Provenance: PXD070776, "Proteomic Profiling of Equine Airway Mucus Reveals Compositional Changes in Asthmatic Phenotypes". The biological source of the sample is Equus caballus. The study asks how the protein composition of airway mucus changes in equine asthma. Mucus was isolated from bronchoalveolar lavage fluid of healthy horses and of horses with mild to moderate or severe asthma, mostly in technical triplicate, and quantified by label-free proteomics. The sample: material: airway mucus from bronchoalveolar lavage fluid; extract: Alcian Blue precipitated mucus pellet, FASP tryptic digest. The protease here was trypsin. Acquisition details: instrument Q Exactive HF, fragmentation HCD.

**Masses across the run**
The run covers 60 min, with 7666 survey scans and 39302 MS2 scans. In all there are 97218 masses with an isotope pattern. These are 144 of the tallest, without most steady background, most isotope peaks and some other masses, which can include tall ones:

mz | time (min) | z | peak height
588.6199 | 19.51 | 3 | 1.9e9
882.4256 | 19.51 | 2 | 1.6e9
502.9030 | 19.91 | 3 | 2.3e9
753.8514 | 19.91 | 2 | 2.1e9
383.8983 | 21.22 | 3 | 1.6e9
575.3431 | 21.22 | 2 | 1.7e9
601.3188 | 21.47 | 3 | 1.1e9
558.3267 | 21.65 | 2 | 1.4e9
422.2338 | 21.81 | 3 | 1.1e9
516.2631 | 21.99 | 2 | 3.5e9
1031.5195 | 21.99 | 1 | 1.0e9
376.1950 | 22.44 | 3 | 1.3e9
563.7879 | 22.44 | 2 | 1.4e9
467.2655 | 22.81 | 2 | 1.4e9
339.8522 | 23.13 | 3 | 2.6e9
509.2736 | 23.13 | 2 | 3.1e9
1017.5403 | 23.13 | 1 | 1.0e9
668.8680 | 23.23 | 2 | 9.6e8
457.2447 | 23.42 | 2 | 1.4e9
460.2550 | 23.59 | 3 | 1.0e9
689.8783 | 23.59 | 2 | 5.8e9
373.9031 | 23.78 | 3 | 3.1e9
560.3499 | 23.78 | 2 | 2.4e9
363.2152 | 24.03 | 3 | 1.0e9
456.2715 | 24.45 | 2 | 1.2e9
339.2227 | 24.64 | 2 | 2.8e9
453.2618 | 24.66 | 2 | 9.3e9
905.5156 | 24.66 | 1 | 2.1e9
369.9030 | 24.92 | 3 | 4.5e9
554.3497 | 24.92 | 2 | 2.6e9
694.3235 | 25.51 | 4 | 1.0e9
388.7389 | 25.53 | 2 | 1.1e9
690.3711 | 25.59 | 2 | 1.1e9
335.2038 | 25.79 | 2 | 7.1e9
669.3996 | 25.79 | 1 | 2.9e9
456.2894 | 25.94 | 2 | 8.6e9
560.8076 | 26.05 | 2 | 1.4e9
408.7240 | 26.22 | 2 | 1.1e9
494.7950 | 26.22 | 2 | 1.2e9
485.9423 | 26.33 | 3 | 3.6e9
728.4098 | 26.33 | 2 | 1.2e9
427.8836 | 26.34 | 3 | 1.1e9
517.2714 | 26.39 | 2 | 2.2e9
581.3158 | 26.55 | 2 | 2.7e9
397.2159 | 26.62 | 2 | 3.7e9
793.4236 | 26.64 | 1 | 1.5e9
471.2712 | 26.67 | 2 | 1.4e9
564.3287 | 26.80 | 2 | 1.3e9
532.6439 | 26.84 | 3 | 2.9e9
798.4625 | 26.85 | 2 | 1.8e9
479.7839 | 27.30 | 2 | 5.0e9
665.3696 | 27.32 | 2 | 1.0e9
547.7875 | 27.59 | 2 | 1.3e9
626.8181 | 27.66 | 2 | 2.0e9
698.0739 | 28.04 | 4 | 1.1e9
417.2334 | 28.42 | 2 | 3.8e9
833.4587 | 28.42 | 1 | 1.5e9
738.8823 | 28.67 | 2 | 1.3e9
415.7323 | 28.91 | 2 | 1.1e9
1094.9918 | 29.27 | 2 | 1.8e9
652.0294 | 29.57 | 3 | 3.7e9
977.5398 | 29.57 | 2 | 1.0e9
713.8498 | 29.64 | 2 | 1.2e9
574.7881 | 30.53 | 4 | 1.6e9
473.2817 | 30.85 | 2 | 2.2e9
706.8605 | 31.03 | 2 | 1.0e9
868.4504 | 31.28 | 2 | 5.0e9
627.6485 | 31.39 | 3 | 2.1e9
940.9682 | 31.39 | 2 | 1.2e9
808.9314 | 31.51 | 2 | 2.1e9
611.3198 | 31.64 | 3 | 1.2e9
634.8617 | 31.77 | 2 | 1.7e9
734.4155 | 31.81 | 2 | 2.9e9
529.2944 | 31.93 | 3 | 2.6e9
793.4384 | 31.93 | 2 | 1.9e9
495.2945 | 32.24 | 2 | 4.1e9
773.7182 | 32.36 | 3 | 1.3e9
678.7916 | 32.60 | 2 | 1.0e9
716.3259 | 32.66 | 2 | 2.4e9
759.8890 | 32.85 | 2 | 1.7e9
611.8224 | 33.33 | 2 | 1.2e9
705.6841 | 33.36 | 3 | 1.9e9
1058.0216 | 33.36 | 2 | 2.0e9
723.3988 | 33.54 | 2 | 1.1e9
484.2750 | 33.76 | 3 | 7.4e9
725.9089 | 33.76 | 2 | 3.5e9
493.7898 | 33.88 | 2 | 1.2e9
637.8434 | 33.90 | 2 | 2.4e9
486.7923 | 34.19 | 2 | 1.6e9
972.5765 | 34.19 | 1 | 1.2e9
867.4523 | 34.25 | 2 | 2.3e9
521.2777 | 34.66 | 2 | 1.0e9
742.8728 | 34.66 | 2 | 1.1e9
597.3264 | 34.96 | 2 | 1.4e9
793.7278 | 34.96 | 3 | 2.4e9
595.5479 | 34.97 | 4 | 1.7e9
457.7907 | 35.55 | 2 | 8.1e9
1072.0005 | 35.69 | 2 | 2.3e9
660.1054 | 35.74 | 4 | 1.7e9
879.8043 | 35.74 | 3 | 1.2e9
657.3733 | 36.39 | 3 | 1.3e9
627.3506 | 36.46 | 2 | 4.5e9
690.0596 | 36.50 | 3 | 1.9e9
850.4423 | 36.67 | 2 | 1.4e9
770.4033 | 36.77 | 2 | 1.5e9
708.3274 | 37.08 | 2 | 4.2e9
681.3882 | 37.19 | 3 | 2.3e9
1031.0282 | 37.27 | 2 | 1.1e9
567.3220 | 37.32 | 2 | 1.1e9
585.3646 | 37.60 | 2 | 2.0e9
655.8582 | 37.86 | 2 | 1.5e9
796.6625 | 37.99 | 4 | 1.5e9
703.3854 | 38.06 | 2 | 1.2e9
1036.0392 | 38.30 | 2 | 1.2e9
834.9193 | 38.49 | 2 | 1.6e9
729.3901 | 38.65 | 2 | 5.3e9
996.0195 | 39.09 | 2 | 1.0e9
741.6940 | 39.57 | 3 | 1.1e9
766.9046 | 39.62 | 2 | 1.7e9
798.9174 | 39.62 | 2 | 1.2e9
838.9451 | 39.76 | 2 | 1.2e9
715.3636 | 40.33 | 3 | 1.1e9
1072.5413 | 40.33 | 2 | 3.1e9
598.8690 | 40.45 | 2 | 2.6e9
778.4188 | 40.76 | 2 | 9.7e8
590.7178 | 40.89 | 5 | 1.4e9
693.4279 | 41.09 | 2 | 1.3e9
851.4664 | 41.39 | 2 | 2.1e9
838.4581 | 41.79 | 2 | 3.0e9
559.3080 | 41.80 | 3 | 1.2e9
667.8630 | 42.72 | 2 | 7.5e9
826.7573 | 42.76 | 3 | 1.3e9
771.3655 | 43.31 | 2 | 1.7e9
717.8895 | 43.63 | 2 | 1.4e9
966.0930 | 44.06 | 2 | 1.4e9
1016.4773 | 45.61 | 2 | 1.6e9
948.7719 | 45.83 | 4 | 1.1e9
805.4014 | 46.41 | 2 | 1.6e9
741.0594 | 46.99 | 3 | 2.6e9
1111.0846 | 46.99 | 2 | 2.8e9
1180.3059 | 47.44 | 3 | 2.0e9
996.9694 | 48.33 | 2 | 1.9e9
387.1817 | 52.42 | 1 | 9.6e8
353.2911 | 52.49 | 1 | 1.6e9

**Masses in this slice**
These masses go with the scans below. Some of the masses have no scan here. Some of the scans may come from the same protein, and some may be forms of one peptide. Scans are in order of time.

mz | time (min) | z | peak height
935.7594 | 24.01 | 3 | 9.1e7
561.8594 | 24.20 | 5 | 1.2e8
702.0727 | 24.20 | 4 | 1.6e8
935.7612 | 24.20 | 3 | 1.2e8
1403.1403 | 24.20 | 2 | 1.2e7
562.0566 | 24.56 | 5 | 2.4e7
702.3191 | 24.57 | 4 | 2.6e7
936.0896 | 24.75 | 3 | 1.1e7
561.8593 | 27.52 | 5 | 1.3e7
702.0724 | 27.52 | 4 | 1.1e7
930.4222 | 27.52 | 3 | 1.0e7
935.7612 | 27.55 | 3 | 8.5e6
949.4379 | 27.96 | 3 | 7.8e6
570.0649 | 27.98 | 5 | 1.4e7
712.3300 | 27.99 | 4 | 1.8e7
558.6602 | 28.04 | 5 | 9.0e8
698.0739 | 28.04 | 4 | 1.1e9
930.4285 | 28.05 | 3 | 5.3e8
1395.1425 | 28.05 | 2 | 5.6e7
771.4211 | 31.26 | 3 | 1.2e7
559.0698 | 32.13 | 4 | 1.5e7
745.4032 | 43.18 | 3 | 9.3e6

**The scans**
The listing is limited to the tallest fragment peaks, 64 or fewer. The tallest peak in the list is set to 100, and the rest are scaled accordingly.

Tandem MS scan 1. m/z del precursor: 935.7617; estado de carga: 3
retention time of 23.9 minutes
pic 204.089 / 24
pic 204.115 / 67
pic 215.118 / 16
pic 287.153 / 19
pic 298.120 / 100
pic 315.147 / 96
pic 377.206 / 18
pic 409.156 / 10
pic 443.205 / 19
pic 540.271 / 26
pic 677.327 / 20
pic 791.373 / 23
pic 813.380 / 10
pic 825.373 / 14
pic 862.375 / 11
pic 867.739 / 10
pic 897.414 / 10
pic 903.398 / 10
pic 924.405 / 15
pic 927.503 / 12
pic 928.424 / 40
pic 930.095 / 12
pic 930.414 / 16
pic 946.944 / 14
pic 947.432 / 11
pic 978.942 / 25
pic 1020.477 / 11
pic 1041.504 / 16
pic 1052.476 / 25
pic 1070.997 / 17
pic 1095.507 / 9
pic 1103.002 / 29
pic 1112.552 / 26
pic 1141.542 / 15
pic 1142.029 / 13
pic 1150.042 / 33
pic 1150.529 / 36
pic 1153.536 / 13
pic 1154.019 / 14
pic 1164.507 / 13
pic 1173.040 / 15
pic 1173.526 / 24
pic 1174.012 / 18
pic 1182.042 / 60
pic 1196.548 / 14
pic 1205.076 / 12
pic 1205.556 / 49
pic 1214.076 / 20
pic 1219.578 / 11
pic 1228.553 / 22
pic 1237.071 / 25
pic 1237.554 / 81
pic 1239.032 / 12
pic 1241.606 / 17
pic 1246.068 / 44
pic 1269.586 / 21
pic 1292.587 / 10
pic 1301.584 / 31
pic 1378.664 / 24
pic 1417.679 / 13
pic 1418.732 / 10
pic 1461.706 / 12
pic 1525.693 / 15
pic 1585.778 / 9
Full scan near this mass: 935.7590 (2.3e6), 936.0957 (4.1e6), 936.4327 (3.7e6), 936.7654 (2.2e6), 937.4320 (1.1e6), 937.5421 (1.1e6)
Annotated peaks: 377.206 -> y3 +TEK, 540.271 -> y4 +Y, 677.327 -> y5 +H, 791.373 -> y6 +N, 928.424 -> y7 +H, 1041.504 -> y8 +L, 1112.552 -> y9 +A, 1241.606 -> y10 +E, 1378.664 -> y11 +H, 1525.693 -> y12 +M[Oxidation], 978.942 -> y16++, 1052.476 -> y17++ +F, 1103.002 -> y18++ +T, 1153.536 -> y19++ +T, 1182.042 -> y20++ +G, 1246.068 -> y21++ +Q, 315.147 -> b2 +WQ, 443.205 -> b3 +Q, 946.944 -> y16-CH4SO++, 1020.477 -> y17-CH4SO++, 1070.997 -> y18-CH4SO++, 1150.042 -> y20-CH4SO++, 1173.040 -> y20-H2O++, 1173.526 -> y20-NH3++, 1214.076 -> y21-CH4SO++, 1237.071 -> y21-H2O++, 1237.554 -> y21-NH3++, 1301.584 -> y22-NH3++, 298.120 -> b2-NH3, 930.414 -> b16-H2O++, 287.153 -> a2, 930.095 -> parent-NH3+++, 409.156 -> internal FTC[Carbamidomethyl]
Candidate peptides: {"WQQGTTFTC[Carbamidomethyl]AVM[Oxidation]HEALHNHYTEK": "confident, 99%"}

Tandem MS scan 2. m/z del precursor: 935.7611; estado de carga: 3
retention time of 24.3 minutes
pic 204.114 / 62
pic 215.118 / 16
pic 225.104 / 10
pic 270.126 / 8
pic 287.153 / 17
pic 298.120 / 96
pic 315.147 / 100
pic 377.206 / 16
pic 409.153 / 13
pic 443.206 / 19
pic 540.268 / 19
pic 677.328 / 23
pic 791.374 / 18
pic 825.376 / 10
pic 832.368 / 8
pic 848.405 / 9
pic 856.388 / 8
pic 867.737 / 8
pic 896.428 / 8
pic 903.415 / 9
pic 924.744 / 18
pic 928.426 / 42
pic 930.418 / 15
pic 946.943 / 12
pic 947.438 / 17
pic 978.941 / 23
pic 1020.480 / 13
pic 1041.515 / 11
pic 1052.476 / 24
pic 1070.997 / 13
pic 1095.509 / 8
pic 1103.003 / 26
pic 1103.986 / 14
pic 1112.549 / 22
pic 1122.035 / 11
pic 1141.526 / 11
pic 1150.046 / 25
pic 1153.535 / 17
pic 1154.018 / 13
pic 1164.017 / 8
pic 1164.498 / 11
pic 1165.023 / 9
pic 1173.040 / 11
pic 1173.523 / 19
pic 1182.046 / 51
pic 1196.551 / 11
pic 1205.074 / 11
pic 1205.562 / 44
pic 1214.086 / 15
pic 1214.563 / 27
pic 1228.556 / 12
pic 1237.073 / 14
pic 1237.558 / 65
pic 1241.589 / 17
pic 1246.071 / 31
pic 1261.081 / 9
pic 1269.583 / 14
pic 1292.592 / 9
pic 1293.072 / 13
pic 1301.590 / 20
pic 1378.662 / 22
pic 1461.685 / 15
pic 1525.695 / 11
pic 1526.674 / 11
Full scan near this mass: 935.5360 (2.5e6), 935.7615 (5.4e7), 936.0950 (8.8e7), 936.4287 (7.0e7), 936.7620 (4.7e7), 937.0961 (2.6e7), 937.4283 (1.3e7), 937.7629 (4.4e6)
Same precursor as scan 1 and at about the same time. Recurring here: that scan's y11, y12, y16++, y17++, y18++, y19++, y20++ and y21++.
Annotated peaks: 377.206 -> y3 +TEK, 540.268 -> y4 +Y, 677.328 -> y5 +H, 791.374 -> y6 +N, 928.426 -> y7 +H, 1041.515 -> y8 +L, 1112.549 -> y9 +A, 1241.589 -> y10 +E, 1378.662 -> y11 +H, 1525.695 -> y12 +M[Oxidation], 848.405 -> y14++ +AV, 978.941 -> y16++ +TC[Carbamidomethyl], 1052.476 -> y17++ +F, 1103.003 -> y18++ +T, 1153.535 -> y19++ +T, 1182.046 -> y20++ +G, 1246.071 -> y21++ +Q, 315.147 -> b2 +WQ, 443.206 -> b3 +Q, 946.943 -> y16-CH4SO++, 1020.480 -> y17-CH4SO++, 1070.997 -> y18-CH4SO++, 1150.046 -> y20-CH4SO++, 1173.040 -> y20-H2O++, 1173.523 -> y20-NH3++, 1237.073 -> y21-H2O++, 1237.558 -> y21-NH3++, 1301.590 -> y22-NH3++, 298.120 -> b2-NH3, 832.368 -> b7-NH3, 1164.498 -> b10-NH3, 930.418 -> b16-H2O++, 287.153 -> a2, 947.438 -> y16-CH4SO++ iso1
Candidate peptides: {"WQQGTTFTC[Carbamidomethyl]AVM[Oxidation]HEALHNHYTEK": "confident, 99%"}

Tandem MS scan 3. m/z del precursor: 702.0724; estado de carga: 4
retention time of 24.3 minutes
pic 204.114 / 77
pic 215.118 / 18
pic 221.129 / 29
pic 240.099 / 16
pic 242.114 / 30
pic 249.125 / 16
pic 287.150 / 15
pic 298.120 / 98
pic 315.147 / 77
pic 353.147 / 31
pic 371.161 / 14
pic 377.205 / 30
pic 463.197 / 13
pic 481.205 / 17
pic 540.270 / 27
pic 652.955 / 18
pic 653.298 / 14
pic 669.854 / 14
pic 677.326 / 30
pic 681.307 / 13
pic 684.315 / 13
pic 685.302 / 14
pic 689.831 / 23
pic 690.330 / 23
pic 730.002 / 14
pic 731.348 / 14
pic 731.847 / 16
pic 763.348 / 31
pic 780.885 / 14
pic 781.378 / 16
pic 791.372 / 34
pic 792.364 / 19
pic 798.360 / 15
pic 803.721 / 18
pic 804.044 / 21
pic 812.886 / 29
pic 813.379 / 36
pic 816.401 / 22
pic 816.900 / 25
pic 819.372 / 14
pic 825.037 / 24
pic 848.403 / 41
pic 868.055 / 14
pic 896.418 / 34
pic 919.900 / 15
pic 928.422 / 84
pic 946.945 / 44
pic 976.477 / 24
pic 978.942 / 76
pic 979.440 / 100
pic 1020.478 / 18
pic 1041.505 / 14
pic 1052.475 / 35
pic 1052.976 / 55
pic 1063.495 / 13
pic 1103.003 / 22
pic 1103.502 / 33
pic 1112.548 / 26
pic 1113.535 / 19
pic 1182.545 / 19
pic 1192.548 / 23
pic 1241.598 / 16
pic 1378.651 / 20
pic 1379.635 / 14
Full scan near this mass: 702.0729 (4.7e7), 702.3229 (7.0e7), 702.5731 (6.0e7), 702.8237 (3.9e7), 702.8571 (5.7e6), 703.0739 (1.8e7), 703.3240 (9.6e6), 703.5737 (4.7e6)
The same neutral mass as scan 2, at another charge and at about the same time. Recurring here: scan 2's y8, y9, y10, y11, y14++, y16++, y17++ and y18++.
Annotated peaks: 377.205 -> y3 +TEK, 540.270 -> y4 +Y, 677.326 -> y5 +H, 791.372 -> y6 +N, 928.422 -> y7 +H, 1041.505 -> y8 +L, 1112.548 -> y9 +A, 1241.598 -> y10 +E, 1378.651 -> y11 +H, 689.831 -> y11++, 763.348 -> y12++ +M[Oxidation], 812.886 -> y13++ +V, 848.403 -> y14++ +A, 978.942 -> y16++ +TC[Carbamidomethyl], 652.955 -> y16+++, 1052.475 -> y17++ +F, 1103.003 -> y18++ +T, 315.147 -> b2 +WQ, 681.307 -> y11-NH3++, 731.348 -> y12-CH4SO++, 780.885 -> y13-CH4SO++, 816.401 -> y14-CH4SO++, 919.900 -> y15-NH3++, 946.945 -> y16-CH4SO++, 1020.478 -> y17-CH4SO++, 298.120 -> b2-NH3, 684.315 -> b6-H2O, 685.302 -> b6-NH3, 287.150 -> a2, 221.129 -> internal TF-CO, 249.125 -> internal TF, 690.330 -> y11++ iso1, 731.847 -> y12-CH4SO++ iso1, 816.900 -> y14-CH4SO++ iso1, 979.440 -> y16++ iso1, 1052.976 -> y17++ iso1, 1103.502 -> y18++ iso1
Candidate peptides: {"WQQGTTFTC[Carbamidomethyl]AVM[Oxidation]HEALHNHYTEK": "confident, 99%"}

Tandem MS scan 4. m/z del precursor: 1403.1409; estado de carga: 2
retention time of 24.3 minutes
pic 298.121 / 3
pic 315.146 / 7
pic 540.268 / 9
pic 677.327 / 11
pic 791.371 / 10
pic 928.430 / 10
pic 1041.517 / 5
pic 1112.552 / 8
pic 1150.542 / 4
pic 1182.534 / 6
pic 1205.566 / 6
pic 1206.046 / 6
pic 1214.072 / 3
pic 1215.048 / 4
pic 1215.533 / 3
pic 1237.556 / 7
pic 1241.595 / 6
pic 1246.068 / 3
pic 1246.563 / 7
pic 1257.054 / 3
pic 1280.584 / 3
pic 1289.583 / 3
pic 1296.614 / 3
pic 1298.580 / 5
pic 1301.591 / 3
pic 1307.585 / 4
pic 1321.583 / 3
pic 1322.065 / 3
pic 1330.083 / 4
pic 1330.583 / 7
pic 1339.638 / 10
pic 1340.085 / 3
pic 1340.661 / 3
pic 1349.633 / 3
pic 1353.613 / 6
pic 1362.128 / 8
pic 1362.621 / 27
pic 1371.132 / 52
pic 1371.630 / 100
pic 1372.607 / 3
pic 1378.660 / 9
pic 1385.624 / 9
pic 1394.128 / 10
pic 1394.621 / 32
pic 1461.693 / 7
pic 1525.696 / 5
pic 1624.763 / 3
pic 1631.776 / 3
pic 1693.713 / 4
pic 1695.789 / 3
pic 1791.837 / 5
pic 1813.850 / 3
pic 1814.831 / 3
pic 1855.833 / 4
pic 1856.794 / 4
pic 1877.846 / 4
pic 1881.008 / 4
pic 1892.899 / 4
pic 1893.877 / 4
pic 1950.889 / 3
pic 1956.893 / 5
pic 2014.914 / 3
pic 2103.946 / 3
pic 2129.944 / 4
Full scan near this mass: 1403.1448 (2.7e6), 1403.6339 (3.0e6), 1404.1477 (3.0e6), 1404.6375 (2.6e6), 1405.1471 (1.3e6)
The same neutral mass as scan 1, in a different charge state and at about the same time. Shared peaks include that scan's y6, y7, y8, y9, y10, y11, y12 and y21++.
Annotated peaks: 540.268 -> y4, 677.327 -> y5 +H, 791.371 -> y6 +N, 928.430 -> y7 +H, 1041.517 -> y8 +L, 1112.552 -> y9 +A, 1241.595 -> y10 +E, 1378.660 -> y11 +H, 1525.696 -> y12 +M[Oxidation], 1624.763 -> y13 +V, 1695.789 -> y14 +A, 1855.833 -> y15 +C[Carbamidomethyl], 1956.893 -> y16 +T, 2103.946 -> y17 +F, 1246.068 -> y21++, 315.146 -> b2 +WQ, 1280.584 -> b11, 1693.713 -> b14 +M[Oxidation]HE, 1877.846 -> b16 +AL, 2014.914 -> b17 +H, 1215.048 -> b20++ +NHY, 1330.083 -> b22++ +TE, 1461.693 -> y12-CH4SO, 1791.837 -> y15-CH4SO, 1214.072 -> y21-CH4SO++, 1237.556 -> y21-NH3++, 1301.591 -> y22-NH3++, 298.121 -> b2-NH3, 1813.850 -> b16-CH4SO, 1950.889 -> b17-CH4SO, 1206.046 -> b20-H2O++, 1257.054 -> b21-NH3++, 1321.583 -> b22-NH3++, 1371.132 -> parent-CH4SO++, 1394.128 -> parent-H2O++, 1394.621 -> parent-NH3++, 1246.563 -> y21++ iso1, 1330.583 -> b22++ iso1, 1371.630 -> parent-CH4SO++ iso1
Candidate peptides: {"WQQGTTFTC[Carbamidomethyl]AVM[Oxidation]HEALHNHYTEK": "confident, 99%"}

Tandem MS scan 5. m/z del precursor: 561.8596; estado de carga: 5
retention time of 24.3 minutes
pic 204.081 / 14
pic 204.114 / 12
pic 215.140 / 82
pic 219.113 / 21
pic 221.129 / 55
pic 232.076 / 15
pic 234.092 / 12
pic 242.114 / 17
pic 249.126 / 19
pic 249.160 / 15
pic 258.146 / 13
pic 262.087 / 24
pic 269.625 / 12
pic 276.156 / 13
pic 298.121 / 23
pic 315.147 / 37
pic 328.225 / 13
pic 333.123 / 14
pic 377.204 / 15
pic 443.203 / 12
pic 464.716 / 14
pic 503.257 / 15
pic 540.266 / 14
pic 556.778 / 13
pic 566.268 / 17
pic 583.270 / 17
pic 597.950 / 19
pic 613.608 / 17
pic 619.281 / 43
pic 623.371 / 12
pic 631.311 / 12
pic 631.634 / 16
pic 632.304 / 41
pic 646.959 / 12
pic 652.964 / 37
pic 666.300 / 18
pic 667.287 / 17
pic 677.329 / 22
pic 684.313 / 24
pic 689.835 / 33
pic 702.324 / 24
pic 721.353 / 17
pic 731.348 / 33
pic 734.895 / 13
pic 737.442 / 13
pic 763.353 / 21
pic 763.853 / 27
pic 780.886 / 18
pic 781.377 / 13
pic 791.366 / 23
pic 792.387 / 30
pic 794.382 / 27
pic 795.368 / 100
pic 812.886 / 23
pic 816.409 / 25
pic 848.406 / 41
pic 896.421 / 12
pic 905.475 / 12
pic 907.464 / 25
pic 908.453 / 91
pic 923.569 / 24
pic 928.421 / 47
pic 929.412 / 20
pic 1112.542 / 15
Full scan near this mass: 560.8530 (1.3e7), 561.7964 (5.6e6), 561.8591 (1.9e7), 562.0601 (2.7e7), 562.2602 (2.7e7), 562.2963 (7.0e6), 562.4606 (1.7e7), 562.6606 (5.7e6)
Same neutral mass as scan 2, at another charge and at about the same time. Shared peaks include that scan's b3, y3, y4, y5, y6, y7, y9 and y14++.
Annotated peaks: 276.156 -> y2 +EK, 377.204 -> y3 +T, 540.266 -> y4 +Y, 677.329 -> y5 +H, 791.366 -> y6 +N, 928.421 -> y7 +H, 464.716 -> y7++, 1112.542 -> y9 +AL, 556.778 -> y9++, 689.835 -> y11++ +HE, 763.353 -> y12++ +M[Oxidation], 812.886 -> y13++ +V, 848.406 -> y14++ +A, 619.281 -> y15+++ +C[Carbamidomethyl], 652.964 -> y16+++ +T, 315.147 -> b2 +WQ, 443.203 -> b3 +Q, 702.324 -> b6 +GTT, 258.146 -> y2-H2O, 731.348 -> y12-CH4SO++, 780.886 -> y13-CH4SO++, 816.409 -> y14-CH4SO++, 298.121 -> b2-NH3, 583.270 -> b5-H2O, 684.313 -> b6-H2O, 333.123 -> internal TC[Carbamidomethyl]A, 763.853 -> y12++ iso1
Candidate peptides: {"WQQGTTFTC[Carbamidomethyl]AVM[Oxidation]HEALHNHYTEK": "confident, 99%"}

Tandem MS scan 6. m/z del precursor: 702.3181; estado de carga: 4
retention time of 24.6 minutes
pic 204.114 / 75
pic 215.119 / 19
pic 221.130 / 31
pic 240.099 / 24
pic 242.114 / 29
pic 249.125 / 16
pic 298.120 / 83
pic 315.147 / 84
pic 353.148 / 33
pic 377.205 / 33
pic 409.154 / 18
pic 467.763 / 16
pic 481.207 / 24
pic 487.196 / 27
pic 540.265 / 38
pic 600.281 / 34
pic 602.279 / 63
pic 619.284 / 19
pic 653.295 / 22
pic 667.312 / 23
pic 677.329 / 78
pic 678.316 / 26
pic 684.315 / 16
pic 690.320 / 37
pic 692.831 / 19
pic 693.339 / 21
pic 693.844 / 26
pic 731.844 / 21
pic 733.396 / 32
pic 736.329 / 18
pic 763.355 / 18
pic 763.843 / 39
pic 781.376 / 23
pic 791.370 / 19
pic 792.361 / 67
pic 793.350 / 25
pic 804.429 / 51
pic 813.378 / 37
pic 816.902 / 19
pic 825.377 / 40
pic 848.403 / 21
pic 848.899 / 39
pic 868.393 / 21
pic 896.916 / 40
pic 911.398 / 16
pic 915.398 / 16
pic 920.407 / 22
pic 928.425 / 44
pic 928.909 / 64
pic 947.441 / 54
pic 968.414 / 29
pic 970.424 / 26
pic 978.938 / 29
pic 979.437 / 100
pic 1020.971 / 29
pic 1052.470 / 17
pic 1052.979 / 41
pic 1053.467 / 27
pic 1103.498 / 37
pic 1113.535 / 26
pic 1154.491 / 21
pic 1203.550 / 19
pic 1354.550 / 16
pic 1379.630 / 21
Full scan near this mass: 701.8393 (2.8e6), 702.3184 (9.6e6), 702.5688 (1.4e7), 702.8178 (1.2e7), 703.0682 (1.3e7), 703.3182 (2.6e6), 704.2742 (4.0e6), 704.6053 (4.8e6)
Against scan 4, this peptide measures about 0.98 Da heavier. Recurring here: that scan's b2, y4 and y5. Moved by the same mass: that scan's y6 to 792.361, y9 to 1113.535, y11 to 1379.630.
Annotated peaks: 377.205 -> y3 +TEK, 540.265 -> y4 +Y, 677.329 -> y5 +H, 792.361 -> y6 +N[Deamidated], 1113.535 -> y9 +ALH, 1379.630 -> y11 +HE, 690.320 -> y11++, 763.843 -> y12++ +M[Oxidation], 813.378 -> y13++ +V, 848.899 -> y14++ +A, 928.909 -> y15++ +C[Carbamidomethyl], 979.437 -> y16++ +T, 653.295 -> y16+++, 1052.979 -> y17++ +F, 1103.498 -> y18++ +T, 315.147 -> b2 +WQ, 911.398 -> y7-H2O, 731.844 -> y12-CH4SO++, 781.376 -> y13-CH4SO++, 816.902 -> y14-CH4SO++, 896.916 -> y15-CH4SO++, 920.407 -> y15-NH3++, 947.441 -> y16-CH4SO++, 970.424 -> y16-H2O++, 1020.971 -> y17-CH4SO++, 298.120 -> b2-NH3, 684.315 -> b6-H2O, 221.130 -> internal TF-CO, 249.125 -> internal TF, 409.154 -> internal FTC[Carbamidomethyl]
Candidate peptides: {"WQQGTTFTC[Carbamidomethyl]AVM[Oxidation]HEALHN[Deamidated]HYTEK": "possible, 60%"}

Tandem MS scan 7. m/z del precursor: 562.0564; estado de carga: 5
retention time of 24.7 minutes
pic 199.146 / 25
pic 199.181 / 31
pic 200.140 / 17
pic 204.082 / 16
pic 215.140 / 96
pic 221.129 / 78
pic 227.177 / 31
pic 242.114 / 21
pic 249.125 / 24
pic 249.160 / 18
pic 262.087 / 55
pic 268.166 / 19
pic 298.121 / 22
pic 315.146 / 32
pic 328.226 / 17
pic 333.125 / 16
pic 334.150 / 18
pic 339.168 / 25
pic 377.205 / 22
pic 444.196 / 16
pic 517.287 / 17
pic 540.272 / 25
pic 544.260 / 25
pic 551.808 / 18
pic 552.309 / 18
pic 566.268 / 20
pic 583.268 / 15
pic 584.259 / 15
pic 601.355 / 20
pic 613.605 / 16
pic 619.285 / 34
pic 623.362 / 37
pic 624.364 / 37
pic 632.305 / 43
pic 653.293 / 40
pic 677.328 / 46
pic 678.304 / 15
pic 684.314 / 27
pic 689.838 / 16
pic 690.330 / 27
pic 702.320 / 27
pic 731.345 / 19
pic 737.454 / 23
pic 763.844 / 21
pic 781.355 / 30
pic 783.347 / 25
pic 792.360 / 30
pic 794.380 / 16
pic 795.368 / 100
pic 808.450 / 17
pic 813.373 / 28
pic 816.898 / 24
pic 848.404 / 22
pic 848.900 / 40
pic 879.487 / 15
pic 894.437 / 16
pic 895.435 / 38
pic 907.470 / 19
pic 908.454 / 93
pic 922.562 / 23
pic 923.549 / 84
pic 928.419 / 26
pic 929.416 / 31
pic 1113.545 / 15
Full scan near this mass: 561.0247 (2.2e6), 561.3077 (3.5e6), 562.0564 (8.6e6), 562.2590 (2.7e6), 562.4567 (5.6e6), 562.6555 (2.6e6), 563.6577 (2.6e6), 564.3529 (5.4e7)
Against scan 4, the neutral mass is about 0.98 Da heavier. Recurring here: that scan's b2, y4 and y5. Shifted by that mass: that scan's y6 to 792.360, y7 to 929.416, y9 to 1113.545.
Annotated peaks: 377.205 -> y3 +TEK, 540.272 -> y4 +Y, 677.328 -> y5 +H, 339.168 -> y5++, 792.360 -> y6 +N[Deamidated], 929.416 -> y7 +H, 1113.545 -> y9 +AL, 690.330 -> y11++ +HE, 763.844 -> y12++ +M[Oxidation], 813.373 -> y13++ +V, 848.900 -> y14++ +A, 566.268 -> y14+++, 653.293 -> y16+++ +TC[Carbamidomethyl], 315.146 -> b2 +WQ, 702.320 -> b6, 816.898 -> y14-CH4SO++, 298.121 -> b2-NH3, 583.268 -> b5-H2O, 584.259 -> b5-NH3, 684.314 -> b6-H2O, 333.125 -> internal TC[Carbamidomethyl]A
Candidate peptides: {"WQQGTTFTC[Carbamidomethyl]AVM[Oxidation]HEALHN[Deamidated]HYTEK": "confident, 99%"}

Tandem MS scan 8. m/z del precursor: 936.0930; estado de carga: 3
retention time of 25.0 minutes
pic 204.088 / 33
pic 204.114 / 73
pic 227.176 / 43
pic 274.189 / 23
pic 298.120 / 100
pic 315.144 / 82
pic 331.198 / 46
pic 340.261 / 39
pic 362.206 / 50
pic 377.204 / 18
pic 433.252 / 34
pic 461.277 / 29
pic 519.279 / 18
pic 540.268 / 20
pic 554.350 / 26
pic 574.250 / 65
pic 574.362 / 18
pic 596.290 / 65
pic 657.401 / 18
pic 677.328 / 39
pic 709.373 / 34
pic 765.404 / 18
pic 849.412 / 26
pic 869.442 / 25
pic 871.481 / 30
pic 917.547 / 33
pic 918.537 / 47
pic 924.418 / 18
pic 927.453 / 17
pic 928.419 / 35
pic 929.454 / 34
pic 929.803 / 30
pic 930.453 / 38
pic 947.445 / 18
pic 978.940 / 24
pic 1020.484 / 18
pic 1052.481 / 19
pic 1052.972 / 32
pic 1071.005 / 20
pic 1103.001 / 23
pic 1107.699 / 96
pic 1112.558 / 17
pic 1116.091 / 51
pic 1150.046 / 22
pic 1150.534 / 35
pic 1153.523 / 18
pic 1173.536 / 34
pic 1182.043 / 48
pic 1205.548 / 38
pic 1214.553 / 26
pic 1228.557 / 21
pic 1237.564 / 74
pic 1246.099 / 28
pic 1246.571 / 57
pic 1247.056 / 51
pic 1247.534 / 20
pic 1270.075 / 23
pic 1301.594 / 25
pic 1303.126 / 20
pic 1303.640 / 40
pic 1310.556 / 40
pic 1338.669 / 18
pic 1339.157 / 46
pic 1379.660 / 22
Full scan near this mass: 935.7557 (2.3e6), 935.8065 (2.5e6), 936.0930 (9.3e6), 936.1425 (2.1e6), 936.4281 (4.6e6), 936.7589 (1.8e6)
Annotated peaks: 377.204 -> y3 +TEK, 540.268 -> y4 +Y, 677.328 -> y5 +H, 928.419 -> y7 +HN, 1112.558 -> y9 +AL, 978.940 -> y16++, 1052.481 -> y17++ +F, 1103.001 -> y18++ +T, 1153.523 -> y19++ +T, 1182.043 -> y20++ +G, 315.144 -> b2 +WQ, 1071.005 -> y18-CH4SO++, 1237.564 -> y21-NH3++, 1301.594 -> y22-NH3++, 298.120 -> b2-NH3
Candidate peptides: {"WQQGTTFTC[Carbamidomethyl]AVM[Oxidation]HEALHNHYTEK at M+1": "likely, 80%", "WQQ[Deamidated]GTTFTC[Carbamidomethyl]AVM[Oxidation]HEALHNHYTEK": "unlikely, 10%"}
Either deamidation, or the instrument picked a heavier isotope.

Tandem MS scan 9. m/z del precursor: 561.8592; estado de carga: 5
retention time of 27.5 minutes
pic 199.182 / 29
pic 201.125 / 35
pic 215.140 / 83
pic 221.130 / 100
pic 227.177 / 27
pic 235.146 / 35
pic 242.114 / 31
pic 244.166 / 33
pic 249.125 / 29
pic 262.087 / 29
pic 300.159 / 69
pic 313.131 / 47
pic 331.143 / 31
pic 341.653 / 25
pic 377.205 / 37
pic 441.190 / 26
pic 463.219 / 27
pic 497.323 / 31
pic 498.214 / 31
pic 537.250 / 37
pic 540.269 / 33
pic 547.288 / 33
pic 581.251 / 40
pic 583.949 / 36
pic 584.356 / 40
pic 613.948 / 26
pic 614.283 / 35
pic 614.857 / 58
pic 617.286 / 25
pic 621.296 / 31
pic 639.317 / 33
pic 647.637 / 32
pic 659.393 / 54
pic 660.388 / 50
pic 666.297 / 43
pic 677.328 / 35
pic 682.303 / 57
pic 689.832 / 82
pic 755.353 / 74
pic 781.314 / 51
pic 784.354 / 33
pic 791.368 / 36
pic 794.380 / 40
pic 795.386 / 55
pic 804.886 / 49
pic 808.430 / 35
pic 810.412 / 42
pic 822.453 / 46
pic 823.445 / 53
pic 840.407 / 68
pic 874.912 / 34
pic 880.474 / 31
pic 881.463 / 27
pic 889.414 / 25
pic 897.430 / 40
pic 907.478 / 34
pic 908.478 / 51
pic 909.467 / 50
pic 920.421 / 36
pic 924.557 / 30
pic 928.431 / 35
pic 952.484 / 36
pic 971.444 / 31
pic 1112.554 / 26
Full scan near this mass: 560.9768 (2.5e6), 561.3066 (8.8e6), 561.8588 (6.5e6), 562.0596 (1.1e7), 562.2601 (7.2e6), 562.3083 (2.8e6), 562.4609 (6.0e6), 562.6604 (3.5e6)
Same neutral mass as scan 3, in a different charge state, but 3 min later. A modification may sit on another residue here, which would move the fragments between the two sites. Recurring here: that scan's y3, y4, y5, y6, y7, y9 and y11++.
Annotated peaks: 377.205 -> y3 +TEK, 540.269 -> y4 +Y, 677.328 -> y5 +H, 791.368 -> y6 +N, 928.431 -> y7 +H, 1112.554 -> y9 +AL, 621.296 -> y10++ +E, 689.832 -> y11++ +H, 755.353 -> y12++ +M, 804.886 -> y13++ +V, 840.407 -> y14++ +A, 920.421 -> y15++ +C[Carbamidomethyl], 613.948 -> y15+++, 647.637 -> y16+++ +T, 331.143 -> b2 +W[Oxidation]Q, 313.131 -> b2-H2O, 441.190 -> b3-H2O, 498.214 -> b4-H2O, 614.283 -> y15+++ iso1
Candidate peptides: {"W[Oxidation]QQGTTFTC[Carbamidomethyl]AVMHEALHNHYTEK": "confident, 99%"}

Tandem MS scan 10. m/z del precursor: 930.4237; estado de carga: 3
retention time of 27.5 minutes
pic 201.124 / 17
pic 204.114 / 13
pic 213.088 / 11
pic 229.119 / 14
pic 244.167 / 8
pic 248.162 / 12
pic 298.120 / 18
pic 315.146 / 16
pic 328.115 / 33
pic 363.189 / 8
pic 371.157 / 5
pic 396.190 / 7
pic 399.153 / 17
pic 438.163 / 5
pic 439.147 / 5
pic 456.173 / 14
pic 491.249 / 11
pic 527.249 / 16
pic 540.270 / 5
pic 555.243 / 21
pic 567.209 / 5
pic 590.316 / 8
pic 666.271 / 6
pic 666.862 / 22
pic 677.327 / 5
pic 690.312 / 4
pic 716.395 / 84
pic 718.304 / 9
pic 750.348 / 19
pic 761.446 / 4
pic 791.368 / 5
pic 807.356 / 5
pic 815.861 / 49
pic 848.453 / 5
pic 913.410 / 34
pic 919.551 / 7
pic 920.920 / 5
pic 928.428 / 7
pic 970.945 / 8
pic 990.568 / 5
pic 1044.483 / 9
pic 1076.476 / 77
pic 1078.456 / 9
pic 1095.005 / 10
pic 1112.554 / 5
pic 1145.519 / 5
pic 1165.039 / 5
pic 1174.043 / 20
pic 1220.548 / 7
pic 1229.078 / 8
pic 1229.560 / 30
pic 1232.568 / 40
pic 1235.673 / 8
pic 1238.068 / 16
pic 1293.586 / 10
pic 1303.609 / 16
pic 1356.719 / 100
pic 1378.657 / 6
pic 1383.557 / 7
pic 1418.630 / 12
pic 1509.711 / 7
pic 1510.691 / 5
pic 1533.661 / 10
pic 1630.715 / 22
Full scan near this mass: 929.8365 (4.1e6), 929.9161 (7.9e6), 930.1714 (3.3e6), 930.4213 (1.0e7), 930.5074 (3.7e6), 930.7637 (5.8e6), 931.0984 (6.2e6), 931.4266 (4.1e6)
Against scan 9, the neutral mass is about 16.01 Da lighter. Recurring here: that scan's y4, y5, y6, y7 and y9.
Annotated peaks: 540.270 -> y4, 677.327 -> y5 +H, 791.368 -> y6 +N, 396.190 -> y6++, 928.428 -> y7 +H, 1112.554 -> y9 +AL, 1378.657 -> y11 +HE, 1509.711 -> y12 +M, 970.945 -> y16++, 1044.483 -> y17++ +F, 1095.005 -> y18++ +T, 1145.519 -> y19++ +T, 1174.043 -> y20++ +G, 1238.068 -> y21++ +Q, 315.146 -> b2 +WQ, 1165.039 -> y20-H2O++, 1229.078 -> y21-H2O++, 1229.560 -> y21-NH3++, 1293.586 -> y22-NH3++, 298.120 -> b2-NH3
Candidate peptides: {"WQQGTTFTC[Carbamidomethyl]AVMHEALHNHYTEK": "probable, 90%"}

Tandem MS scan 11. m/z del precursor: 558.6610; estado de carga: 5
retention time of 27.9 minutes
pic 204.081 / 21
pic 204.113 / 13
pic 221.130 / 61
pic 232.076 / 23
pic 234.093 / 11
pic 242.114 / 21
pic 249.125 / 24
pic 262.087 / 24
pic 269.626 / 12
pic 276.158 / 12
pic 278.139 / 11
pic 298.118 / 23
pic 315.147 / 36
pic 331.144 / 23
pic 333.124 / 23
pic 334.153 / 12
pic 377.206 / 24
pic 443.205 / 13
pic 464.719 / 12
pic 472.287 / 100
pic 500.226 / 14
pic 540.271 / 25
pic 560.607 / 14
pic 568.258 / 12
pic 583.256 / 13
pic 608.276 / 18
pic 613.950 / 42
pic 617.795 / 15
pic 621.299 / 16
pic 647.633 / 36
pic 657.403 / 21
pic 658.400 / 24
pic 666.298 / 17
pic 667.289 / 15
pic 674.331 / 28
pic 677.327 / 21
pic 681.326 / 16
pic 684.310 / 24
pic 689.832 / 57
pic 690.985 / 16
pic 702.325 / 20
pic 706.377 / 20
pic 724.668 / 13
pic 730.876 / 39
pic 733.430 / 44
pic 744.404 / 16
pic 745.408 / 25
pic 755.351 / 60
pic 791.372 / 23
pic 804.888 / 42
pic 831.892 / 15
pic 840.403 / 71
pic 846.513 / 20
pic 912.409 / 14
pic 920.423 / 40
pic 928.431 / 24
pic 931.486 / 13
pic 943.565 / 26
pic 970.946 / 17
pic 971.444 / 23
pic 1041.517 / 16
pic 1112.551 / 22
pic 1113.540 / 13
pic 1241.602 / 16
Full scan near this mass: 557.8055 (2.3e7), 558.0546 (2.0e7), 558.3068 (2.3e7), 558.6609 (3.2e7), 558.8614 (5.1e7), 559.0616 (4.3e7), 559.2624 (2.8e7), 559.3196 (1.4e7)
Same neutral mass as scan 10, at another charge and at about the same time. The peaks in common include that scan's b2, y4, y5, y6, y7, y9 and y16++.
Annotated peaks: 276.158 -> y2 +EK, 377.206 -> y3 +T, 540.271 -> y4 +Y, 677.327 -> y5 +H, 791.372 -> y6 +N, 928.431 -> y7 +H, 464.719 -> y7++, 1041.517 -> y8 +L, 1112.551 -> y9 +A, 1241.602 -> y10 +E, 621.299 -> y10++, 689.832 -> y11++ +H, 755.351 -> y12++ +M, 804.888 -> y13++ +V, 840.403 -> y14++ +A, 560.607 -> y14+++, 920.423 -> y15++ +C[Carbamidomethyl], 613.950 -> y15+++, 970.946 -> y16++ +T, 647.633 -> y16+++, 315.147 -> b2 +WQ, 443.205 -> b3 +Q, 500.226 -> b4 +G, 702.325 -> b6 +TT, 681.326 -> y11-NH3++, 831.892 -> y14-NH3++, 298.118 -> b2-NH3, 684.310 -> b6-H2O, 674.331 -> a6, 204.081 -> internal C[Carbamidomethyl]A-CO, 221.130 -> internal TF-CO, 232.076 -> internal C[Carbamidomethyl]A, 234.093 -> internal TC[Carbamidomethyl]-CO, 249.125 -> internal TF, 262.087 -> internal TC[Carbamidomethyl], 331.144 -> internal C[Carbamidomethyl]AV, 333.124 -> internal TC[Carbamidomethyl]A, 971.444 -> y16++ iso1
Candidate peptides: {"WQQGTTFTC[Carbamidomethyl]AVMHEALHNHYTEK": "confident, 99%"}

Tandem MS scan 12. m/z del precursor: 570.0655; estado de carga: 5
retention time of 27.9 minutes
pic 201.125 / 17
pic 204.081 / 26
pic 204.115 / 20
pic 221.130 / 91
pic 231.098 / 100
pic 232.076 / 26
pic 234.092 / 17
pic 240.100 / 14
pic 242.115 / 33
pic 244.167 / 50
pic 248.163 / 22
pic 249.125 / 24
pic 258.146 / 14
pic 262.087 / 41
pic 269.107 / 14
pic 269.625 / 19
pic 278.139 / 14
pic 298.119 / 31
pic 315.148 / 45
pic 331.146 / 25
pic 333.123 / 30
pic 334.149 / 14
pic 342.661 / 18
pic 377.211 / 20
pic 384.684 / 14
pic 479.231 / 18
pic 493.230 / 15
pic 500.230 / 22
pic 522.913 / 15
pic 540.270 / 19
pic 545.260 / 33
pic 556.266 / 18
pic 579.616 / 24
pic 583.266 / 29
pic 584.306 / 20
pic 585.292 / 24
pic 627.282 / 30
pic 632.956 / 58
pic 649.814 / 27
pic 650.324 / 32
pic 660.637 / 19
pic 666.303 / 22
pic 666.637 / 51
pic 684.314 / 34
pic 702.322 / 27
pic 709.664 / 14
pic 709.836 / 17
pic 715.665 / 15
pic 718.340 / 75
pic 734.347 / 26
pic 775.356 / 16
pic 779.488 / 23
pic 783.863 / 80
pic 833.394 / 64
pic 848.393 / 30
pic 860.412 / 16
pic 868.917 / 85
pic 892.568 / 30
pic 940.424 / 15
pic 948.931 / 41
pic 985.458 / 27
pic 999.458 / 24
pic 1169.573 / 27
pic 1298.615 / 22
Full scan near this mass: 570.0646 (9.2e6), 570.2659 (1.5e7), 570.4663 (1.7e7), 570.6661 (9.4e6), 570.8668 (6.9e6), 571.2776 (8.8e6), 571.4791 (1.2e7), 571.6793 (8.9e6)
Compared with scan 11, this peptide measures about 57.02 Da heavier. Shared peaks include that scan's b2, b4, b6 and y4. Shifted by that mass, divided by the ion's charge: scan 11's y5 to 734.347, y6 to 848.393, y7 to 985.458, y7++ to 493.230, y9 to 1169.573.
Annotated peaks: 540.270 -> y4, 734.347 -> y5 +H[Carbamidomethyl], 848.393 -> y6 +N, 985.458 -> y7 +H, 493.230 -> y7++, 1169.573 -> y9 +AL, 585.292 -> y9++, 1298.615 -> y10 +E, 649.814 -> y10++, 718.340 -> y11++ +H, 479.231 -> y11+++, 783.863 -> y12++ +M, 522.913 -> y12+++, 833.394 -> y13++ +V, 868.917 -> y14++ +A, 579.616 -> y14+++, 948.931 -> y15++ +C[Carbamidomethyl], 632.956 -> y15+++, 999.458 -> y16++ +T, 666.637 -> y16+++, 715.665 -> y17+++ +F, 315.148 -> b2 +WQ, 500.230 -> b4 +QG, 702.322 -> b6 +TT, 258.146 -> y2-H2O, 709.836 -> y11-NH3++, 775.356 -> y12-NH3++, 860.412 -> y14-NH3++, 940.424 -> y15-NH3++, 298.119 -> b2-NH3, 583.266 -> b5-H2O, 684.314 -> b6-H2O, 204.081 -> internal C[Carbamidomethyl]A-CO, 221.130 -> internal TF-CO, 231.098 -> internal TE, 232.076 -> internal C[Carbamidomethyl]A, 234.092 -> internal TC[Carbamidomethyl]-CO, 249.125 -> internal TF, 262.087 -> internal TC[Carbamidomethyl], 269.107 -> internal MH, 331.146 -> internal C[Carbamidomethyl]AV, 333.123 -> internal TC[Carbamidomethyl]A
Candidate peptides: {"WQQGTTFTC[Carbamidomethyl]AVMHEALHNH[Carbamidomethyl]YTEK": "probable, 90%"}

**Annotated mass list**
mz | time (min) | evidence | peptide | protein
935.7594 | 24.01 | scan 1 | WQQGTTFTC[Carbamidomethyl]AVM[Oxidation]HEALHNHYTEK | IGHM
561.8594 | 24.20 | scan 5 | WQQGTTFTC[Carbamidomethyl]AVM[Oxidation]HEALHNHYTEK | IGHM
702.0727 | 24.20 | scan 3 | WQQGTTFTC[Carbamidomethyl]AVM[Oxidation]HEALHNHYTEK | IGHM
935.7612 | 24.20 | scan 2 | WQQGTTFTC[Carbamidomethyl]AVM[Oxidation]HEALHNHYTEK | IGHM
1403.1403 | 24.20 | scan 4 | WQQGTTFTC[Carbamidomethyl]AVM[Oxidation]HEALHNHYTEK | IGHM
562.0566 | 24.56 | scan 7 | WQQGTTFTC[Carbamidomethyl]AVM[Oxidation]HEALHN[Deamidated]HYTEK | IGHM
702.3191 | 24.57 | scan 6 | WQQGTTFTC[Carbamidomethyl]AVM[Oxidation]HEALHN[Deamidated]HYTEK (uncertain) | IGHM, if the peptide is right
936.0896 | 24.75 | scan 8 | WQQGTTFTC[Carbamidomethyl]AVM[Oxidation]HEALHNHYTEK at M+1 (uncertain) | IGHM
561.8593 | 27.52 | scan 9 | W[Oxidation]QQGTTFTC[Carbamidomethyl]AVMHEALHNHYTEK | IGHM
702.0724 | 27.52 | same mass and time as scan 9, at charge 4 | W[Oxidation]QQGTTFTC[Carbamidomethyl]AVMHEALHNHYTEK | IGHM
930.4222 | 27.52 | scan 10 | WQQGTTFTC[Carbamidomethyl]AVMHEALHNHYTEK | IGHM
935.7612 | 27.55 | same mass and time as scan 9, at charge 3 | W[Oxidation]QQGTTFTC[Carbamidomethyl]AVMHEALHNHYTEK | IGHM
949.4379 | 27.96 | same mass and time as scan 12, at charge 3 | WQQGTTFTC[Carbamidomethyl]AVMHEALHNH[Carbamidomethyl]YTEK | IGHM
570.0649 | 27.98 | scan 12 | WQQGTTFTC[Carbamidomethyl]AVMHEALHNH[Carbamidomethyl]YTEK | IGHM
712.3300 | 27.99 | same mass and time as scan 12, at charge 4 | WQQGTTFTC[Carbamidomethyl]AVMHEALHNH[Carbamidomethyl]YTEK | IGHM
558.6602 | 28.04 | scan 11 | WQQGTTFTC[Carbamidomethyl]AVMHEALHNHYTEK | IGHM
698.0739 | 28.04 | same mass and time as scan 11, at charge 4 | WQQGTTFTC[Carbamidomethyl]AVMHEALHNHYTEK | IGHM
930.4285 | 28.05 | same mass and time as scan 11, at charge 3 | WQQGTTFTC[Carbamidomethyl]AVMHEALHNHYTEK | IGHM
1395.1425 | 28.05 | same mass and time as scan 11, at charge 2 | WQQGTTFTC[Carbamidomethyl]AVMHEALHNHYTEK | IGHM
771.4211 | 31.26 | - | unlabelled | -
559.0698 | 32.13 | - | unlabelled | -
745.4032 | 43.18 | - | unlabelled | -